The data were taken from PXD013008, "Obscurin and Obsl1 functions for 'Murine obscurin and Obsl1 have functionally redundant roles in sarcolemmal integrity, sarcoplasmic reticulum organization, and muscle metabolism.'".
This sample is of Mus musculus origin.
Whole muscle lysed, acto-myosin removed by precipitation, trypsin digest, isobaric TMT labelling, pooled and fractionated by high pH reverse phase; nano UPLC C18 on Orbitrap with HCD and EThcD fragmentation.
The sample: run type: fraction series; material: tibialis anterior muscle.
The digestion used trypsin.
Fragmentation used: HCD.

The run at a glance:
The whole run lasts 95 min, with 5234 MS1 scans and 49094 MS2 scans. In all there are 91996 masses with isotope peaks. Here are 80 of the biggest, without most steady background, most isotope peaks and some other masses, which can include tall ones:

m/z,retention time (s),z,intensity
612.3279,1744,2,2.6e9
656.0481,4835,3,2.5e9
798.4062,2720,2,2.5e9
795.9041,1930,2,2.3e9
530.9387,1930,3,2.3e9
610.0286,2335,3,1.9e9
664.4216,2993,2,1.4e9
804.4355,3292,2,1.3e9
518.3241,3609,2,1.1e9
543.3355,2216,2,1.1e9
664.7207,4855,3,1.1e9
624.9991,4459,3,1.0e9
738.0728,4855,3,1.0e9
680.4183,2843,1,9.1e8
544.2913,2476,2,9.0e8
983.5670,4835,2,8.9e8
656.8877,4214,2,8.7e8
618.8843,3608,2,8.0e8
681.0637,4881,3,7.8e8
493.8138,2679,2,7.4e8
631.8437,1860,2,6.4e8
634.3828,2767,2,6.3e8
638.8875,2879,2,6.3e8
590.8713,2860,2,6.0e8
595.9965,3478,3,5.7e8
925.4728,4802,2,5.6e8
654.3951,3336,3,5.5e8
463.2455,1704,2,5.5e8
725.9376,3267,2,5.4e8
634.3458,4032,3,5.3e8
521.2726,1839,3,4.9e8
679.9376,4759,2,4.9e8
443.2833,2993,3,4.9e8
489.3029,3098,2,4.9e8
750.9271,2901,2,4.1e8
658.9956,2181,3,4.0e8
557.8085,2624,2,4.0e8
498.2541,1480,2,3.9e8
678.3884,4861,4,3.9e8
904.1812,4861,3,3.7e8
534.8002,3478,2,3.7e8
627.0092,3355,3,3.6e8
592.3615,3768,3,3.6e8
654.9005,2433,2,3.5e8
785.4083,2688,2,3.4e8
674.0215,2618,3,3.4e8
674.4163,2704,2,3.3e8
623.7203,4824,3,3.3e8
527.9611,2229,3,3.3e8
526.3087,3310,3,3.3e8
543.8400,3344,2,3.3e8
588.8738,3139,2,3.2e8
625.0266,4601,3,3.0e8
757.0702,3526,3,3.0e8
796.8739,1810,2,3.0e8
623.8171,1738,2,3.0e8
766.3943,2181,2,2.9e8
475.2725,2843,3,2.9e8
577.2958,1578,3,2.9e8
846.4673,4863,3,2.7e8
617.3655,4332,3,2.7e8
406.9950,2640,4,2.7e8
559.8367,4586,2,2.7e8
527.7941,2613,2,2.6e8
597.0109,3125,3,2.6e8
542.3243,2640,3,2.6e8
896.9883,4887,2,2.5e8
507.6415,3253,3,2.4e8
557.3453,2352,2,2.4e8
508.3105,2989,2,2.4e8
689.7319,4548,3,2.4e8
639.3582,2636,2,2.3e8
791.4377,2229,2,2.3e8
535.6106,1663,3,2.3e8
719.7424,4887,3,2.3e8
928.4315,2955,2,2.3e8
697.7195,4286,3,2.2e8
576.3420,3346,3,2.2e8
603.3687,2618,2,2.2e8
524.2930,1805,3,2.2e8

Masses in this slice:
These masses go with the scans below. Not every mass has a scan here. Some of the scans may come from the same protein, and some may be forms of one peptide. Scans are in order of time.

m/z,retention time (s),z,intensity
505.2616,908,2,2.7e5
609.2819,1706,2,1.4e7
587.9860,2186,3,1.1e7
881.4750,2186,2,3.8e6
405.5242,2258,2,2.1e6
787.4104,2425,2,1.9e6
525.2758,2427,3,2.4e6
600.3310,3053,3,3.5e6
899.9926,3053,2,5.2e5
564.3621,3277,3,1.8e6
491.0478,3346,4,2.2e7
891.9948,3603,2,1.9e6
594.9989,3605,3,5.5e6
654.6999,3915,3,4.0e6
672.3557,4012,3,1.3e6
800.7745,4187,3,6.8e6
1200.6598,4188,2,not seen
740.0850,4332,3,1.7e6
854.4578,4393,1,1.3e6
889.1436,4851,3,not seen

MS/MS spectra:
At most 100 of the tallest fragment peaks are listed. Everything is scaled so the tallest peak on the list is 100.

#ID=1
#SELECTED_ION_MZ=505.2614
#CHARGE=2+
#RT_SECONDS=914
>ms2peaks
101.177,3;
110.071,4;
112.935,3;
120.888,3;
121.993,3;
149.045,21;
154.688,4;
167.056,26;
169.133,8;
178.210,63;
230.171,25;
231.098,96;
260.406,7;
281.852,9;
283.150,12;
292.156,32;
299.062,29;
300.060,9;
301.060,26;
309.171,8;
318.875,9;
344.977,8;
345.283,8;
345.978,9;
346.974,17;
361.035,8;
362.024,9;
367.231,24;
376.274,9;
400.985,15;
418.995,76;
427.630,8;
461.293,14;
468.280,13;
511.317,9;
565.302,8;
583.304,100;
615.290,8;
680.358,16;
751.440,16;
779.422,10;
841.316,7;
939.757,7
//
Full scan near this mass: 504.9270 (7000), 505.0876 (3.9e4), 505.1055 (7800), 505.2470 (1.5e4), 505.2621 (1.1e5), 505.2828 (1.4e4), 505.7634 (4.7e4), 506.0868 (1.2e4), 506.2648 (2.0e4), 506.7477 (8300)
Best match: [TMT6plex]-HTDPVPD
Reliability: probable
Protein: Sarcoplasmic/endoplasmic reticulum calcium ATPase 1 (Atp2a1, Q8R429) (or a close relative)
Peak annotations: 231.098 -> y2 | 367.231 -> b1 | 468.280 -> b2 | 583.304 -> b3 | 680.358 -> b4 | 779.422 -> b5 | 110.071 -> imm H | 230.171 -> whole tag

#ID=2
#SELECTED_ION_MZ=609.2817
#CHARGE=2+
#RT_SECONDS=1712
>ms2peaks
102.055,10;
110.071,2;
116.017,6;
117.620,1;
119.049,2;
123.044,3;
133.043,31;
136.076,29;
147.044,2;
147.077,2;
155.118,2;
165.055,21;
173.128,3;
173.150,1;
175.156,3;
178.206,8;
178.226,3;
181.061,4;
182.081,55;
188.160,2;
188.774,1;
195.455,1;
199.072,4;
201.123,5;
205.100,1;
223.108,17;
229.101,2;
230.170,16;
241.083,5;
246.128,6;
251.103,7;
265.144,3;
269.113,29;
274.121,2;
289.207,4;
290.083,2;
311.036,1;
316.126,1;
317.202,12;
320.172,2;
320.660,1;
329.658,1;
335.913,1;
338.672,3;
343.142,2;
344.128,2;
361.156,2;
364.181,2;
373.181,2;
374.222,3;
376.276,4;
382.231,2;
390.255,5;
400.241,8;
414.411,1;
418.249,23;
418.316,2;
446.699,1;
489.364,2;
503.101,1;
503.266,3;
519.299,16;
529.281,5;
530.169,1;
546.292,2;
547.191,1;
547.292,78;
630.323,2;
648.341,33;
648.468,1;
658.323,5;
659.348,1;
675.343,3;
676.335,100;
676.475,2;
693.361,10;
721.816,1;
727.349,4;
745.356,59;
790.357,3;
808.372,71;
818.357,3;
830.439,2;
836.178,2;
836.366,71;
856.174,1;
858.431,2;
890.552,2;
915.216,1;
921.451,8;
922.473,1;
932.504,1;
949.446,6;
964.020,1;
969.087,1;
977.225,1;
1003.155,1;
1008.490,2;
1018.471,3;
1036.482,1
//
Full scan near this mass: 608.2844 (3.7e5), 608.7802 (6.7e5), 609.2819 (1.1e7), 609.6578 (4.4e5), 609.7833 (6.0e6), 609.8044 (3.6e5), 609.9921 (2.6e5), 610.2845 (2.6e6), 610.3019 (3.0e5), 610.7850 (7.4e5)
Best match: [TMT6plex]-STEEC[Carbamidomethyl]LSY
Reliability: secure
Protein: Sarcoplasmic/endoplasmic reticulum calcium ATPase 1 (Atp2a1, Q8R429)
Peak annotations: 182.081 -> y1 | 269.113 -> y2 | 317.202 -> b1 | 418.249 -> b2 | 547.292 -> b3 | 676.335 -> b4 | 836.366 -> b5 | 949.446 -> b6 | 1036.482 -> b7 | 251.103 -> y2-H2O | 400.241 -> b2-H2O | 529.281 -> b3-H2O | 658.323 -> b4-H2O | 818.357 -> b5-H2O | 1018.471 -> b7-H2O | 289.207 -> a1 | 390.255 -> a2 | 519.299 -> a3 | 648.341 -> a4 | 808.372 -> a5 | 921.451 -> a6 | 1008.490 -> a7 | 173.128 -> internal LS-CO | 201.123 -> internal LS | 246.128 -> internal C[Carbamidomethyl]L-CO | 274.121 -> internal C[Carbamidomethyl]L | 290.083 -> internal EC[Carbamidomethyl] | 343.142 -> internal C[Carbamidomethyl]LS-H2O | 361.156 -> internal C[Carbamidomethyl]LS | 102.055 -> imm E | 133.043 -> imm C(cam) | 136.076 -> imm Y | 230.170 -> whole tag

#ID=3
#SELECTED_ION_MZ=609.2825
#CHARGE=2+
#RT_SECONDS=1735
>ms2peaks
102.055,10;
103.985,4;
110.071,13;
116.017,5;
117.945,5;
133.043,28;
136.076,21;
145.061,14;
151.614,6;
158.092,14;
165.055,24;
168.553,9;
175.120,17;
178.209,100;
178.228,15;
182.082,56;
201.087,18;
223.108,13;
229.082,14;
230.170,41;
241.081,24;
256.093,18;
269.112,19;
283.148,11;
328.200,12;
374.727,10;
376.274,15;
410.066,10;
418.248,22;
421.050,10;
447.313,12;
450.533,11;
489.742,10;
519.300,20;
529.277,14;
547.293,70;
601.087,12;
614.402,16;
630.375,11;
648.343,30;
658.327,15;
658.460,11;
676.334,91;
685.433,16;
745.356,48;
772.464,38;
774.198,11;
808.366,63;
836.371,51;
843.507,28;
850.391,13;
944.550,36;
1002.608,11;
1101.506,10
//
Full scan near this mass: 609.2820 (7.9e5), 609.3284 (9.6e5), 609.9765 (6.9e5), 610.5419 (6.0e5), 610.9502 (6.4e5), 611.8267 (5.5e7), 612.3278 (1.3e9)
The same precursor as scan 2 and at about the same time. The peaks in common include that scan's b2, b3, b4, b5, y1 and y2.
Best match: [TMT6plex]-STEEC[Carbamidomethyl]LSY
Reliability: secure
Protein: Sarcoplasmic/endoplasmic reticulum calcium ATPase 1 (Atp2a1, Q8R429)
Peak annotations: 182.082 -> y1 | 269.112 -> y2 | 418.248 -> b2 | 547.293 -> b3 | 676.334 -> b4 | 836.371 -> b5 | 529.277 -> b3-H2O | 658.327 -> b4-H2O | 519.300 -> a3 | 648.343 -> a4 | 808.366 -> a5 | 102.055 -> imm E | 133.043 -> imm C(cam) | 136.076 -> imm Y | 230.170 -> whole tag

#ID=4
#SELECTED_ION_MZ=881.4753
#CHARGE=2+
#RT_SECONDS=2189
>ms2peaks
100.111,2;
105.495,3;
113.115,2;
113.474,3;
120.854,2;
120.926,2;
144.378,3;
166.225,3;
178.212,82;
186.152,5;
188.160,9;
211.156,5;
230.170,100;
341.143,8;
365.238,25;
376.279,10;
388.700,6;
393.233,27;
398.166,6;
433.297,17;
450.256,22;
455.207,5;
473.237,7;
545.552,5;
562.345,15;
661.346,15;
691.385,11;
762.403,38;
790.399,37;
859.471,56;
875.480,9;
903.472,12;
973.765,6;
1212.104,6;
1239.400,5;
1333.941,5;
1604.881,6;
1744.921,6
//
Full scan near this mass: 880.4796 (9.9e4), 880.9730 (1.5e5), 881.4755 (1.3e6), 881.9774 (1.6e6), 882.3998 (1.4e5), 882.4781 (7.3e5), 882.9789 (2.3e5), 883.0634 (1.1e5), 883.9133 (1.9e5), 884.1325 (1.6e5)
Best match: [TMT6plex]-YGPNELPAEEGK[TMT6plex]
Reliability: secure
Protein: Sarcoplasmic/endoplasmic reticulum calcium ATPase 1 (Atp2a1, Q8R429)
Peak annotations: 376.279 -> y1 | 433.297 -> y2 | 562.345 -> y3 | 691.385 -> y4 | 859.471 -> y6 | 393.233 -> b1 | 450.256 -> b2 | 661.346 -> b4 | 790.399 -> b5 | 903.472 -> b6 | 365.238 -> a1 | 762.403 -> a5 | 875.480 -> a6 | 341.143 -> internal PNE | 398.166 -> internal GPNE | 230.170 -> whole tag

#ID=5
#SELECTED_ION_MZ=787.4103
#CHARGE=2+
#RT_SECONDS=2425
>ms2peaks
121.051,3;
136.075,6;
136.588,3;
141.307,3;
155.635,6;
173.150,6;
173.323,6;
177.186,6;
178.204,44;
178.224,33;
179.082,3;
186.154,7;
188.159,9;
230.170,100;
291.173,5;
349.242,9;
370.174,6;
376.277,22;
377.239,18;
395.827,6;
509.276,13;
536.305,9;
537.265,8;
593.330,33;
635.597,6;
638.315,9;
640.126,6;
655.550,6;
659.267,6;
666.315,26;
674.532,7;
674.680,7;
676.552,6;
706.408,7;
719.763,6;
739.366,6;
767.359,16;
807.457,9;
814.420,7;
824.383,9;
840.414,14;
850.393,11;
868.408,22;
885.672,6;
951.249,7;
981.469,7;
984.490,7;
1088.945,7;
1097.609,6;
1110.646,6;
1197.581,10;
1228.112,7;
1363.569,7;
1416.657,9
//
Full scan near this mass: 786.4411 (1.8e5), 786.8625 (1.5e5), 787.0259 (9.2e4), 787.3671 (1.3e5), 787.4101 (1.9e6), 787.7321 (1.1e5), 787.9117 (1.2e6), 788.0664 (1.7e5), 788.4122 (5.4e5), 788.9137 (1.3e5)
Best match: [TMT6plex]-FC[Carbamidomethyl]ETTIGC[Carbamidomethyl]K[TMT6plex]
Reliability: secure
Protein: Glycerol-3-phosphate dehydrogenase [NAD(+)], cytoplasmic (Gpd1, P13707)
Peak annotations: 376.277 -> y1 | 536.305 -> y2 | 593.330 -> y3 | 706.408 -> y4 | 807.457 -> y5 | 1197.581 -> y8 | 377.239 -> b1 | 537.265 -> b2 | 666.315 -> b3 | 767.359 -> b4 | 868.408 -> b5 | 850.393 -> b5-H2O | 349.242 -> a1 | 509.276 -> a2 | 638.315 -> a3 | 739.366 -> a4 | 840.414 -> a5 | 230.170 -> whole tag

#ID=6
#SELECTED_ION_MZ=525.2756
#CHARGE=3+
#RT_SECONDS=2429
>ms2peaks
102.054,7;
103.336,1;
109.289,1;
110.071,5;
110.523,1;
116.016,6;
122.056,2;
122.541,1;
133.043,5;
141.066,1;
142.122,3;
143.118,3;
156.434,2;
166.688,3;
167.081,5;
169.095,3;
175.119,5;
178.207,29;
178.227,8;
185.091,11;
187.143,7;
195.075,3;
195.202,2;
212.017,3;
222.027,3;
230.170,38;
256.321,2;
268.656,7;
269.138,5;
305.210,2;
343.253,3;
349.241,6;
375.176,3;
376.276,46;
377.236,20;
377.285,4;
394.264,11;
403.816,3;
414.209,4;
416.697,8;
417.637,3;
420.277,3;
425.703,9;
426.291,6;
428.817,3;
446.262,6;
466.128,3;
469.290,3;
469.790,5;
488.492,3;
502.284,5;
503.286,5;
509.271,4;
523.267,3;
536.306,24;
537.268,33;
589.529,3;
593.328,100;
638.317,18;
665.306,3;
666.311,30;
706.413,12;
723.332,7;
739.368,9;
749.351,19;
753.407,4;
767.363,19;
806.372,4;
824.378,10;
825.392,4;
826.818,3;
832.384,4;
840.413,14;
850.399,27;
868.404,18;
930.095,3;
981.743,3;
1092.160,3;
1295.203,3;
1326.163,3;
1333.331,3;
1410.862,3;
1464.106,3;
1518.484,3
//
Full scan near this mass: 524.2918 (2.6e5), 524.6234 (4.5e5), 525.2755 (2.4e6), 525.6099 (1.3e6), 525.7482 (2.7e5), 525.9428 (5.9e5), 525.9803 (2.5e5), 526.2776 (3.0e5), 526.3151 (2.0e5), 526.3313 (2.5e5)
Same neutral mass as scan 5, in a different charge state and at about the same time. The peaks in common include scan 5's b2, b3, b4, b5, y1, y2, y3 and y4.
Best match: [TMT6plex]-FC[Carbamidomethyl]ETTIGC[Carbamidomethyl]K[TMT6plex]
Reliability: secure
Protein: Glycerol-3-phosphate dehydrogenase [NAD(+)], cytoplasmic (Gpd1, P13707)
Peak annotations: 376.276 -> y1 | 536.306 -> y2 | 268.656 -> y2++ | 593.328 -> y3 | 706.413 -> y4 | 377.236 -> b1 | 537.268 -> b2 | 666.311 -> b3 | 767.363 -> b4 | 868.404 -> b5 | 749.351 -> b4-H2O | 850.399 -> b5-H2O | 349.241 -> a1 | 509.271 -> a2 | 638.317 -> a3 | 739.368 -> a4 | 840.413 -> a5 | 102.054 -> imm E | 133.043 -> imm C(cam) | 230.170 -> whole tag

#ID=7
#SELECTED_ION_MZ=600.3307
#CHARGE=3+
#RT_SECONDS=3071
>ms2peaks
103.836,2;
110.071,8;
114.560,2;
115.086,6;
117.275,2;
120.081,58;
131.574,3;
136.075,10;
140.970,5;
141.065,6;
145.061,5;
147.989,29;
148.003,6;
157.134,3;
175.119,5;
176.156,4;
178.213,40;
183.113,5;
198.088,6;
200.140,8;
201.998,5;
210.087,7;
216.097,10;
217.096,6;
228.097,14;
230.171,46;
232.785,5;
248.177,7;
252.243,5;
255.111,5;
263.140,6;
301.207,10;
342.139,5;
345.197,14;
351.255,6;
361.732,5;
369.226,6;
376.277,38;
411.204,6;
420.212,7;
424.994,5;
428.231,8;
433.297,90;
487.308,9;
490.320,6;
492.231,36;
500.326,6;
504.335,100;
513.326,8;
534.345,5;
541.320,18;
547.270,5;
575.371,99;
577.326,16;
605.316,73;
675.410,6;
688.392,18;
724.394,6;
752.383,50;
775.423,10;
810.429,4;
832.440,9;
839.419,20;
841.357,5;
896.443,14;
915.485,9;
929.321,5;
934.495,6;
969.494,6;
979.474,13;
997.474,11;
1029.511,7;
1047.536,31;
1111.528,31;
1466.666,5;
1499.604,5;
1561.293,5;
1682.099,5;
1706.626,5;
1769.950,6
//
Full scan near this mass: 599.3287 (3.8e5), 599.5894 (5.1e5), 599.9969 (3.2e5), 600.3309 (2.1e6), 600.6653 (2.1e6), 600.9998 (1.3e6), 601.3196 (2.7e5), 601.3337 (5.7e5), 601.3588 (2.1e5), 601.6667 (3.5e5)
Best match: [TMT6plex]-N[Deamidated]M[Oxidation]LFSGTNIAAGK[TMT6plex]
Reliability: secure
Protein: Sarcoplasmic/endoplasmic reticulum calcium ATPase 1 (Atp2a1, Q8R429) (or a close relative)
Peak annotations: 376.277 -> y1 | 433.297 -> y2 | 504.335 -> y3 | 575.371 -> y4 | 345.197 -> b1 | 492.231 -> b2 | 605.316 -> b3 | 752.383 -> b4 | 839.419 -> b5 | 896.443 -> b6 | 1111.528 -> b8 | 487.308 -> y3-NH3 | 428.231 -> b2-CH4SO | 541.320 -> b3-CH4SO | 775.423 -> b5-CH4SO | 832.440 -> b6-CH4SO | 979.474 -> b7-H2O | 1047.536 -> b8-CH4SO | 577.326 -> a3 | 724.394 -> a4 | 145.061 -> internal SG | 198.088 -> internal TN-H2O | 216.097 -> internal TN | 120.081 -> imm F | 230.171 -> whole tag

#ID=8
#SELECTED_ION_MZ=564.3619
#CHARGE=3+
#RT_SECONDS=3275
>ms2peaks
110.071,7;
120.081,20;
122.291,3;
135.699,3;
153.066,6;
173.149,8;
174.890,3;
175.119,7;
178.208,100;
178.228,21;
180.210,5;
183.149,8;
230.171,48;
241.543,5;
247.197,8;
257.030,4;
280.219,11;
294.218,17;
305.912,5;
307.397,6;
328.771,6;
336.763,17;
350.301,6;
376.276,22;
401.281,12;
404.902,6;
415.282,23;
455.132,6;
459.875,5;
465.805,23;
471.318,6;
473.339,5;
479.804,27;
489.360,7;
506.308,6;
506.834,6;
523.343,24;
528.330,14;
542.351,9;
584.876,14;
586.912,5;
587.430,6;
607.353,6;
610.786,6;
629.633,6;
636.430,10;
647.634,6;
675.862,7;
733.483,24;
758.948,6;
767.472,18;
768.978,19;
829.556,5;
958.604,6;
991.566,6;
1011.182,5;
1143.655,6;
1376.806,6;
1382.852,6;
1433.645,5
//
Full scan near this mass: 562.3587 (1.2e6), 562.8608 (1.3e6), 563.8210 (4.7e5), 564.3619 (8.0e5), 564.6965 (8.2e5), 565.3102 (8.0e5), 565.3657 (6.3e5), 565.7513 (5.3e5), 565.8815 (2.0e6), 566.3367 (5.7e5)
Best match: [TMT6plex]-K[TMT6plex]IEEPLFK[TMT6plex]
Reliability: secure
Protein: Serine/threonine-protein phosphatase 2A 56 kDa regulatory subunit alpha isoform (Ppp2r5a, Q6PD03)
Peak annotations: 376.276 -> y1 | 523.343 -> y2 | 636.430 -> y3 | 733.483 -> y4 | 991.566 -> y6 | 587.430 -> b1 | 294.218 -> b1++ | 829.556 -> b3 | 415.282 -> b3++ | 958.604 -> b4 | 479.804 -> b4++ | 528.330 -> b5++ | 584.876 -> b6++ | 120.081 -> imm F | 230.171 -> whole tag

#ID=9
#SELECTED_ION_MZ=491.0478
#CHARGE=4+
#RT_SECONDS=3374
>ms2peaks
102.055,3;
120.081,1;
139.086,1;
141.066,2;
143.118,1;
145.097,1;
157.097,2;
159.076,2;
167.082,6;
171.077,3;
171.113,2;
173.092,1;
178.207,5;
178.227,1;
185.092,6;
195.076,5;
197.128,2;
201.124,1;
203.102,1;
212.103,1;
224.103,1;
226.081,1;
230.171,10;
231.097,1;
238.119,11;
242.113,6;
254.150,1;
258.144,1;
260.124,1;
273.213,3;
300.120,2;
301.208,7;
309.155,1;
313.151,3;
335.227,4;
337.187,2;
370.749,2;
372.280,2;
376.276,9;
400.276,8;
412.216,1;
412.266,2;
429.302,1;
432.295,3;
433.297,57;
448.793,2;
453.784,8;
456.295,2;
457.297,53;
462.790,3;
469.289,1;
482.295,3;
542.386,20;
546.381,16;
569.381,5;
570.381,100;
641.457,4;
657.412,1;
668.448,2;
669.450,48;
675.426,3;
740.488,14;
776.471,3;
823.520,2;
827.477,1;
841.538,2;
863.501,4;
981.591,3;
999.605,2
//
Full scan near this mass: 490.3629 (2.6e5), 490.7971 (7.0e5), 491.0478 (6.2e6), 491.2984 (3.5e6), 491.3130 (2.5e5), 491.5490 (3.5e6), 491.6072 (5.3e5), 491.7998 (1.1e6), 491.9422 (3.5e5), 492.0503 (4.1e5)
Best match: [TMT6plex]-AVGIVATTGVSTEIGK[TMT6plex]
Reliability: secure
Protein: Sarcoplasmic/endoplasmic reticulum calcium ATPase 1 (Atp2a1, Q8R429)
Peak annotations: 376.276 -> y1 | 433.297 -> y2 | 546.381 -> y3 | 675.426 -> y4 | 776.471 -> y5 | 863.501 -> y6 | 301.208 -> b1 | 400.276 -> b2 | 457.297 -> b3 | 570.381 -> b4 | 669.450 -> b5 | 740.488 -> b6 | 841.538 -> b7 | 999.605 -> b9 | 657.412 -> y4-H2O | 823.520 -> b7-H2O | 981.591 -> b9-H2O | 273.213 -> a1 | 372.280 -> a2 | 429.302 -> a3 | 542.386 -> a4 | 641.457 -> a5 | 141.066 -> internal TG-H2O | 143.118 -> internal GI-CO | 145.097 -> internal AT-CO | 157.097 -> internal VG | 159.076 -> internal TG | 171.113 -> internal GI | 173.092 -> internal AT | 185.092 -> internal TT-H2O | 203.102 -> internal TT | 231.097 -> internal TE | 242.113 -> internal TTG-H2O | 258.144 -> internal TGV | 260.124 -> internal TTG | 102.055 -> imm E | 230.171 -> whole tag

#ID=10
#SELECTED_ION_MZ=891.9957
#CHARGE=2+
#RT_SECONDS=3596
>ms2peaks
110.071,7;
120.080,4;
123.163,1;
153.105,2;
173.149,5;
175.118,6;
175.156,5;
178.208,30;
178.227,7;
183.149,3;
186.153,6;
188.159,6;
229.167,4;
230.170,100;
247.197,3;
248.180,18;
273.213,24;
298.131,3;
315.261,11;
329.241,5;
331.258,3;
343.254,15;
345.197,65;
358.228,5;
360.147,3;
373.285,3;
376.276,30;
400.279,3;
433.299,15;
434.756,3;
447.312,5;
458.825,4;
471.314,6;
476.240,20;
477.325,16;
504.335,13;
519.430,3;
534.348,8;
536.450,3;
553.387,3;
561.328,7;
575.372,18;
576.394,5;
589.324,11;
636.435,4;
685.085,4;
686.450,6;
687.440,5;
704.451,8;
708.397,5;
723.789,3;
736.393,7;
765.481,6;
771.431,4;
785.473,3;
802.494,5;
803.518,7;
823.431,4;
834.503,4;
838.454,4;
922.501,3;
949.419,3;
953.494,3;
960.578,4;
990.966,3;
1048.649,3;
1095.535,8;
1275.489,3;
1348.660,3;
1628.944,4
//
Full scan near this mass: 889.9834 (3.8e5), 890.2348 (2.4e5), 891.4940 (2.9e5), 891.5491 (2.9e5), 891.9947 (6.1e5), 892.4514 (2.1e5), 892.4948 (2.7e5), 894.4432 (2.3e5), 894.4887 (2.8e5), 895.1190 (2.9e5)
Relative to scan 7, the neutral mass is about 15.99 Da lighter. Recurring here: scan 7's b1, y1, y2, y3 and y4. Shifted by that mass: scan 7's b2 to 476.240, b3 to 589.324, b4 to 736.393, b5 to 823.431, b8 to 1095.535.
Best match: [TMT6plex]-N[Deamidated]MLFSGTNIAAGK[TMT6plex]
Reliability: secure
Protein: Sarcoplasmic/endoplasmic reticulum calcium ATPase 1 (Atp2a1, Q8R429) (or a close relative)
Peak annotations: 376.276 -> y1 | 433.299 -> y2 | 504.335 -> y3 | 575.372 -> y4 | 802.494 -> y6 | 960.578 -> y8 | 345.197 -> b1 | 476.240 -> b2 | 589.324 -> b3 | 736.393 -> b4 | 823.431 -> b5 | 1095.535 -> b8 | 785.473 -> y6-NH3 | 561.328 -> a3 | 708.397 -> a4 | 120.080 -> imm F | 230.170 -> whole tag

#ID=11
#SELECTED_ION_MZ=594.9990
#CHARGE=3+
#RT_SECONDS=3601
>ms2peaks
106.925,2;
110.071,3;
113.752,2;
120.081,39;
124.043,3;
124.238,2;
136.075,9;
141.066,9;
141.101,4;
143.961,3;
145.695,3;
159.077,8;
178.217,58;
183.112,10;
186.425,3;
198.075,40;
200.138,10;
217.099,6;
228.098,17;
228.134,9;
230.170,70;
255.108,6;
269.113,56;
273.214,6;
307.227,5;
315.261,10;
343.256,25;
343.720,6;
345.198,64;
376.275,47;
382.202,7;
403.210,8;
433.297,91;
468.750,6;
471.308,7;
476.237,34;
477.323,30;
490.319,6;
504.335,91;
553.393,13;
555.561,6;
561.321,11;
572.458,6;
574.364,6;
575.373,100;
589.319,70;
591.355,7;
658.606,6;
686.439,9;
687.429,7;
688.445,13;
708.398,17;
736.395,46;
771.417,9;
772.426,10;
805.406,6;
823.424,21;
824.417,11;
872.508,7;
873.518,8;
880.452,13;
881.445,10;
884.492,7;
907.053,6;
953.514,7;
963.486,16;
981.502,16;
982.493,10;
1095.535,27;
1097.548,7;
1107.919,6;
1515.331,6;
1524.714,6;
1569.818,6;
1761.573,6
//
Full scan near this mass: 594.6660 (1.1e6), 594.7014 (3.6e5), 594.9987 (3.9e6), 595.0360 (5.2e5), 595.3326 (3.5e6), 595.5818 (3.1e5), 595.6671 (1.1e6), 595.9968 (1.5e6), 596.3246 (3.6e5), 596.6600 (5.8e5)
Same neutral mass as scan 10, at another charge and at about the same time. Shared peaks include that scan's b3, b4, b5, b8, y1, y2, y3 and y4.
Best match: [TMT6plex]-N[Deamidated]MLFSGTNIAAGK[TMT6plex]
Reliability: secure
Protein: Sarcoplasmic/endoplasmic reticulum calcium ATPase 1 (Atp2a1, Q8R429) (or a close relative)
Peak annotations: 376.275 -> y1 | 433.297 -> y2 | 504.335 -> y3 | 575.373 -> y4 | 345.198 -> b1 | 476.237 -> b2 | 589.319 -> b3 | 736.395 -> b4 | 823.424 -> b5 | 880.452 -> b6 | 981.502 -> b7 | 1095.535 -> b8 | 805.406 -> b5-H2O | 963.486 -> b7-H2O | 561.321 -> a3 | 708.398 -> a4 | 141.066 -> internal GT-H2O | 159.077 -> internal GT | 200.138 -> internal NI-CO | 228.134 -> internal NI | 120.081 -> imm F | 230.170 -> whole tag

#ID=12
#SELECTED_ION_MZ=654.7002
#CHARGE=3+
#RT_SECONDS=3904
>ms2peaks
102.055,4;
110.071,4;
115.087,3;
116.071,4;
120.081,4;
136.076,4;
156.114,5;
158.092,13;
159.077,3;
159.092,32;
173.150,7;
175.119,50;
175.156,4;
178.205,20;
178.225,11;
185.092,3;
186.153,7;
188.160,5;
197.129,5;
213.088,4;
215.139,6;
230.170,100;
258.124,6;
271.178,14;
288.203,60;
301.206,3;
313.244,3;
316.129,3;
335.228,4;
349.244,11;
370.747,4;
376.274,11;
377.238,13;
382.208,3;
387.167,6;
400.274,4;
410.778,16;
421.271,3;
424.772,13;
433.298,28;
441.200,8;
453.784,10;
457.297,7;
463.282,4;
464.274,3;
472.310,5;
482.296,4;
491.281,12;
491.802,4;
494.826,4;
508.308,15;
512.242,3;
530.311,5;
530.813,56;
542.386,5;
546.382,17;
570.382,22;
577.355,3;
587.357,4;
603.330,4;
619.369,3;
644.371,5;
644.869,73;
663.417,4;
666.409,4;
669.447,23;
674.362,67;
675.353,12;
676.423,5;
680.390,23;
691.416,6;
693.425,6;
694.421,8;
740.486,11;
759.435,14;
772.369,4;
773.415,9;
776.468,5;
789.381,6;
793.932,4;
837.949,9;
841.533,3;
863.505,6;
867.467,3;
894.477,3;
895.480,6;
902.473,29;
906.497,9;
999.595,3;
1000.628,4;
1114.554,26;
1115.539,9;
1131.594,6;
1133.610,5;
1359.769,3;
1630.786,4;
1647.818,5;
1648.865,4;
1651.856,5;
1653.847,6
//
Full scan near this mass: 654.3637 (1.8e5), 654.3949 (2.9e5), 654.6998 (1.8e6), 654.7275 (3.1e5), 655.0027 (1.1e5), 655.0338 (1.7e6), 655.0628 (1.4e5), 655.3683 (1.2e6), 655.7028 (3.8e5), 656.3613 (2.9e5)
Best match: unassigned
A peptide near this m/z would explain some peaks: [TMT6plex]-AVGIVATTGVSTEIGK[TMT6plex], charge 3, m/z 654.39; its peaks: 376.274 -> y1 | 400.274 -> b2 | 433.298 -> y2 | 457.297 -> b3 | 546.382 -> y3 | 570.382 -> b4 | 669.447 -> b5 | 740.486 -> b6 | 776.468 -> y5 | 841.533 -> b7 | 863.505 -> y6

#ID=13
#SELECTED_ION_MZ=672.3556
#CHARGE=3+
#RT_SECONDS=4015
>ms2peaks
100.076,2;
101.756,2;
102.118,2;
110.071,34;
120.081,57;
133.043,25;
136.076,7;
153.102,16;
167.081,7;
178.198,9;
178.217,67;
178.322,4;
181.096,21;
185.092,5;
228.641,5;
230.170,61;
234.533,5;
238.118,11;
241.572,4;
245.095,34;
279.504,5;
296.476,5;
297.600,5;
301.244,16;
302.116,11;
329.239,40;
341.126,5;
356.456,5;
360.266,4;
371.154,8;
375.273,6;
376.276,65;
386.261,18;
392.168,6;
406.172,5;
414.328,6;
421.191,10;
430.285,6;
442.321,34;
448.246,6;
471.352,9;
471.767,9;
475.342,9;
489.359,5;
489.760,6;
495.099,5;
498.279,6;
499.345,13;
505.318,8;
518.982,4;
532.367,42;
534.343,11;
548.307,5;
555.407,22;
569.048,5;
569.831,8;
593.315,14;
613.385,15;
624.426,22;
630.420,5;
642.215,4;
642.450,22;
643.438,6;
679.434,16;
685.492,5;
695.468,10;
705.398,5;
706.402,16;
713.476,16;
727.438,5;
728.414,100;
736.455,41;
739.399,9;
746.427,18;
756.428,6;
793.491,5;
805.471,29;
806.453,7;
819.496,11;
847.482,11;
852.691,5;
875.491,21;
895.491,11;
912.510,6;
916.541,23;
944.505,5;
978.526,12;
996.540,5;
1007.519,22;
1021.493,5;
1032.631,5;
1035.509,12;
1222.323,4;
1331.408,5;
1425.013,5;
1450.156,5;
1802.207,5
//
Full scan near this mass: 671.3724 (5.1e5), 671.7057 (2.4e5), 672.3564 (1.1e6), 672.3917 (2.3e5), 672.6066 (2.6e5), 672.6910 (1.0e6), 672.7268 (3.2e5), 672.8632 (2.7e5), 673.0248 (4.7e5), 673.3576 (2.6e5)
Best match: [TMT6plex]-VGINDFC[Carbamidomethyl]PM[Oxidation]GFGVK[TMT6plex]
Reliability: secure
Protein: Biglycan (Bgn, P28653)
Peak annotations: 376.276 -> y1 | 475.342 -> y2 | 532.367 -> y3 | 679.434 -> y4 | 736.455 -> y5 | 329.239 -> b1 | 386.261 -> b2 | 499.345 -> b3 | 613.385 -> b4 | 728.414 -> b5 | 875.491 -> b6 | 1035.509 -> b7 | 819.496 -> y6-CH4SO | 916.541 -> y7-CH4SO | 301.244 -> a1 | 471.352 -> a3 | 847.482 -> a6 | 1007.519 -> a7 | 302.116 -> internal PM[Oxidation]G | 120.081 -> imm F | 133.043 -> imm C(cam) | 230.170 -> whole tag

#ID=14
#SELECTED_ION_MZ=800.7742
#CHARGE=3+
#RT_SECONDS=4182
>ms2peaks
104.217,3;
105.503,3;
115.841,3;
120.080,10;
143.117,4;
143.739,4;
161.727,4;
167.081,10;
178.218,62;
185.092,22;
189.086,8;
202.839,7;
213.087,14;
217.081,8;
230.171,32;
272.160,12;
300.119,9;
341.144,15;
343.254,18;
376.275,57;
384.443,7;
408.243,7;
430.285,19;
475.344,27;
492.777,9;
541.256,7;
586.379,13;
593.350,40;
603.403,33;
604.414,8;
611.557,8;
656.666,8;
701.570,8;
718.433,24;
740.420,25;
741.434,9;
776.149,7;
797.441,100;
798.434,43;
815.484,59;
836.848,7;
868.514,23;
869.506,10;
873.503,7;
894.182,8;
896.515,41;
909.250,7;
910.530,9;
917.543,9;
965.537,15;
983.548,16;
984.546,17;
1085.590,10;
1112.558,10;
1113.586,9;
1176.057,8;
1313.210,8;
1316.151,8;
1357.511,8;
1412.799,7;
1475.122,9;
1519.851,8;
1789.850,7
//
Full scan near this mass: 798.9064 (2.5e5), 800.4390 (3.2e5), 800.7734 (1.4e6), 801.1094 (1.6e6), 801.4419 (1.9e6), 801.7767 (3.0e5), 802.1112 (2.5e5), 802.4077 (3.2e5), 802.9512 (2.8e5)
Best match: [TMT6plex]-LSYFGVSETTGLTPDQVK[TMT6plex]
Reliability: secure
Protein: Sarcoplasmic/endoplasmic reticulum calcium ATPase 1 (Atp2a1, Q8R429)
Peak annotations: 376.275 -> y1 | 475.344 -> y2 | 603.403 -> y3 | 718.433 -> y4 | 815.484 -> y5 | 408.243 -> y5++ | 343.254 -> b1 | 430.285 -> b2 | 593.350 -> b3 | 740.420 -> b4 | 797.441 -> b5 | 896.515 -> b6 | 983.548 -> b7 | 586.379 -> y3-NH3 | 965.537 -> b7-H2O | 868.514 -> a6 | 185.092 -> internal PD-CO | 189.086 -> internal SE-CO | 213.087 -> internal PD | 217.081 -> internal SE | 272.160 -> internal TGL | 341.144 -> internal PDQ | 120.080 -> imm F | 230.171 -> whole tag | 984.546 -> b7 iso1

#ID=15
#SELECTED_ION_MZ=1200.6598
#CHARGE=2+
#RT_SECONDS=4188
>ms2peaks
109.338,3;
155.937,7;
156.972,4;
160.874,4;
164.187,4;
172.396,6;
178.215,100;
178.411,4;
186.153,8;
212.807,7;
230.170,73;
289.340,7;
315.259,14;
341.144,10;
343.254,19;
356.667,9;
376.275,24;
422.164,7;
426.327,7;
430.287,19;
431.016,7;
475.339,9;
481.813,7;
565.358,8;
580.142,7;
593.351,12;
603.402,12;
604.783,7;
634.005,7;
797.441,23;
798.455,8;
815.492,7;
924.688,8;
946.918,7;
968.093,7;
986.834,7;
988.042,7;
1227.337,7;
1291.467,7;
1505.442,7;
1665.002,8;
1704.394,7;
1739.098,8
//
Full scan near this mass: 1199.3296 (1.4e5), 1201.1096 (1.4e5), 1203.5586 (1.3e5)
The same neutral mass as scan 14, at another charge and at about the same time. Recurring here: that scan's b1, b2, b3, b5, y1, y2, y3 and y5.
Best match: [TMT6plex]-LSYFGVSETTGLTPDQVK[TMT6plex]
Reliability: probable
Protein: Sarcoplasmic/endoplasmic reticulum calcium ATPase 1 (Atp2a1, Q8R429)
Peak annotations: 376.275 -> y1 | 475.339 -> y2 | 603.402 -> y3 | 815.492 -> y5 | 343.254 -> b1 | 430.287 -> b2 | 593.351 -> b3 | 797.441 -> b5 | 798.455 -> y5-NH3 | 315.259 -> a1 | 565.358 -> a3 | 341.144 -> internal PDQ | 230.170 -> whole tag

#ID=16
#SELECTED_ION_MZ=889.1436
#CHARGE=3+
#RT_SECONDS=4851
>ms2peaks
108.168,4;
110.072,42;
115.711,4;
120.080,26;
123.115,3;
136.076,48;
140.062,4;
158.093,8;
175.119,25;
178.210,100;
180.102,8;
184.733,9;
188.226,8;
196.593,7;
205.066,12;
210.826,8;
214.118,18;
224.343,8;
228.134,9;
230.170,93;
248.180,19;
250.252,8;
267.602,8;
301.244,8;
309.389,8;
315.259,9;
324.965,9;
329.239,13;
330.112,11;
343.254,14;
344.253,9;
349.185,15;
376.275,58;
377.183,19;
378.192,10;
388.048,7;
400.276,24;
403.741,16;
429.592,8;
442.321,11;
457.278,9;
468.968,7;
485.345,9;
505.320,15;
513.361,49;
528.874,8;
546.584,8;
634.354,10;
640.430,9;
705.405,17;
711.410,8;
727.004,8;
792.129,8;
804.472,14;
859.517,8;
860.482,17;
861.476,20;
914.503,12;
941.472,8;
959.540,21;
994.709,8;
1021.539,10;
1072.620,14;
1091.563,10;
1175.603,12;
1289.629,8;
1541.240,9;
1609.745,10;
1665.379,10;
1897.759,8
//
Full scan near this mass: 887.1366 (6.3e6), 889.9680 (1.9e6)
Best match: [TMT6plex]-LGIPM[Dioxidation]SVLM[Oxidation]GANIASEVAEEK[TMT6plex]
Reliability: probable
Protein: Glycerol-3-phosphate dehydrogenase [NAD(+)], cytoplasmic (Gpd1, P13707)
Peak annotations: 376.275 -> y1 | 505.320 -> y2 | 634.354 -> y3 | 705.405 -> y4 | 804.472 -> y5 | 1091.563 -> y8 | 343.254 -> b1 | 400.276 -> b2 | 513.361 -> b3 | 860.482 -> b6 | 959.540 -> b7 | 1072.620 -> b8 | 315.259 -> a1 | 230.170 -> whole tag

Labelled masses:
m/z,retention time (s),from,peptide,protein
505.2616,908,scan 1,[TMT6plex]-HTDPVPD,Atp2a1 (or a close relative)
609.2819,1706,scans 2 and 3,[TMT6plex]-STEEC[Carbamidomethyl]LSY,Atp2a1
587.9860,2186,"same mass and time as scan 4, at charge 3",[TMT6plex]-YGPNELPAEEGK[TMT6plex],Atp2a1
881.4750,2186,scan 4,[TMT6plex]-YGPNELPAEEGK[TMT6plex],Atp2a1
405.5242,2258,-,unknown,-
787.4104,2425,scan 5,[TMT6plex]-FC[Carbamidomethyl]ETTIGC[Carbamidomethyl]K[TMT6plex],Gpd1
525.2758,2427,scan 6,[TMT6plex]-FC[Carbamidomethyl]ETTIGC[Carbamidomethyl]K[TMT6plex],Gpd1
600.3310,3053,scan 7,[TMT6plex]-N[Deamidated]M[Oxidation]LFSGTNIAAGK[TMT6plex],Atp2a1 (or a close relative)
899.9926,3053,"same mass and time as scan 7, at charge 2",[TMT6plex]-N[Deamidated]M[Oxidation]LFSGTNIAAGK[TMT6plex],Atp2a1 (or a close relative)
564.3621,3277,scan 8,[TMT6plex]-K[TMT6plex]IEEPLFK[TMT6plex],Ppp2r5a
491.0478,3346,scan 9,[TMT6plex]-AVGIVATTGVSTEIGK[TMT6plex],Atp2a1
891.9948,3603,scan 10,[TMT6plex]-N[Deamidated]MLFSGTNIAAGK[TMT6plex],Atp2a1 (or a close relative)
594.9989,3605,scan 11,[TMT6plex]-N[Deamidated]MLFSGTNIAAGK[TMT6plex],Atp2a1 (or a close relative)
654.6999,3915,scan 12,unknown,-
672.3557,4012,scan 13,[TMT6plex]-VGINDFC[Carbamidomethyl]PM[Oxidation]GFGVK[TMT6plex],Bgn
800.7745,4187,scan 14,[TMT6plex]-LSYFGVSETTGLTPDQVK[TMT6plex],Atp2a1
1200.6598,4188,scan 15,[TMT6plex]-LSYFGVSETTGLTPDQVK[TMT6plex],Atp2a1
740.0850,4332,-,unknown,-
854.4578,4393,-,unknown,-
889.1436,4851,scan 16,[TMT6plex]-LGIPM[Dioxidation]SVLM[Oxidation]GANIASEVAEEK[TMT6plex],Gpd1

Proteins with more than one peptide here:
- Scans 1, 2, 3, 4, 7, 9, 10, 11, 14 and 15: 6 peptides of Sarcoplasmic/endoplasmic reticulum calcium ATPase 1 (Atp2a1, Q8R429). These scans cover residues 8-30, 36-47, 190-196 and 206-234 of its 994 residues. 2 of the peptides could also come from a close relative.
- Scans 5, 6 and 16: 2 peptides of Glycerol-3-phosphate dehydrogenase [NAD(+)], cytoplasmic (Gpd1, P13707). These scans cover residues 140-169 of its 349 residues.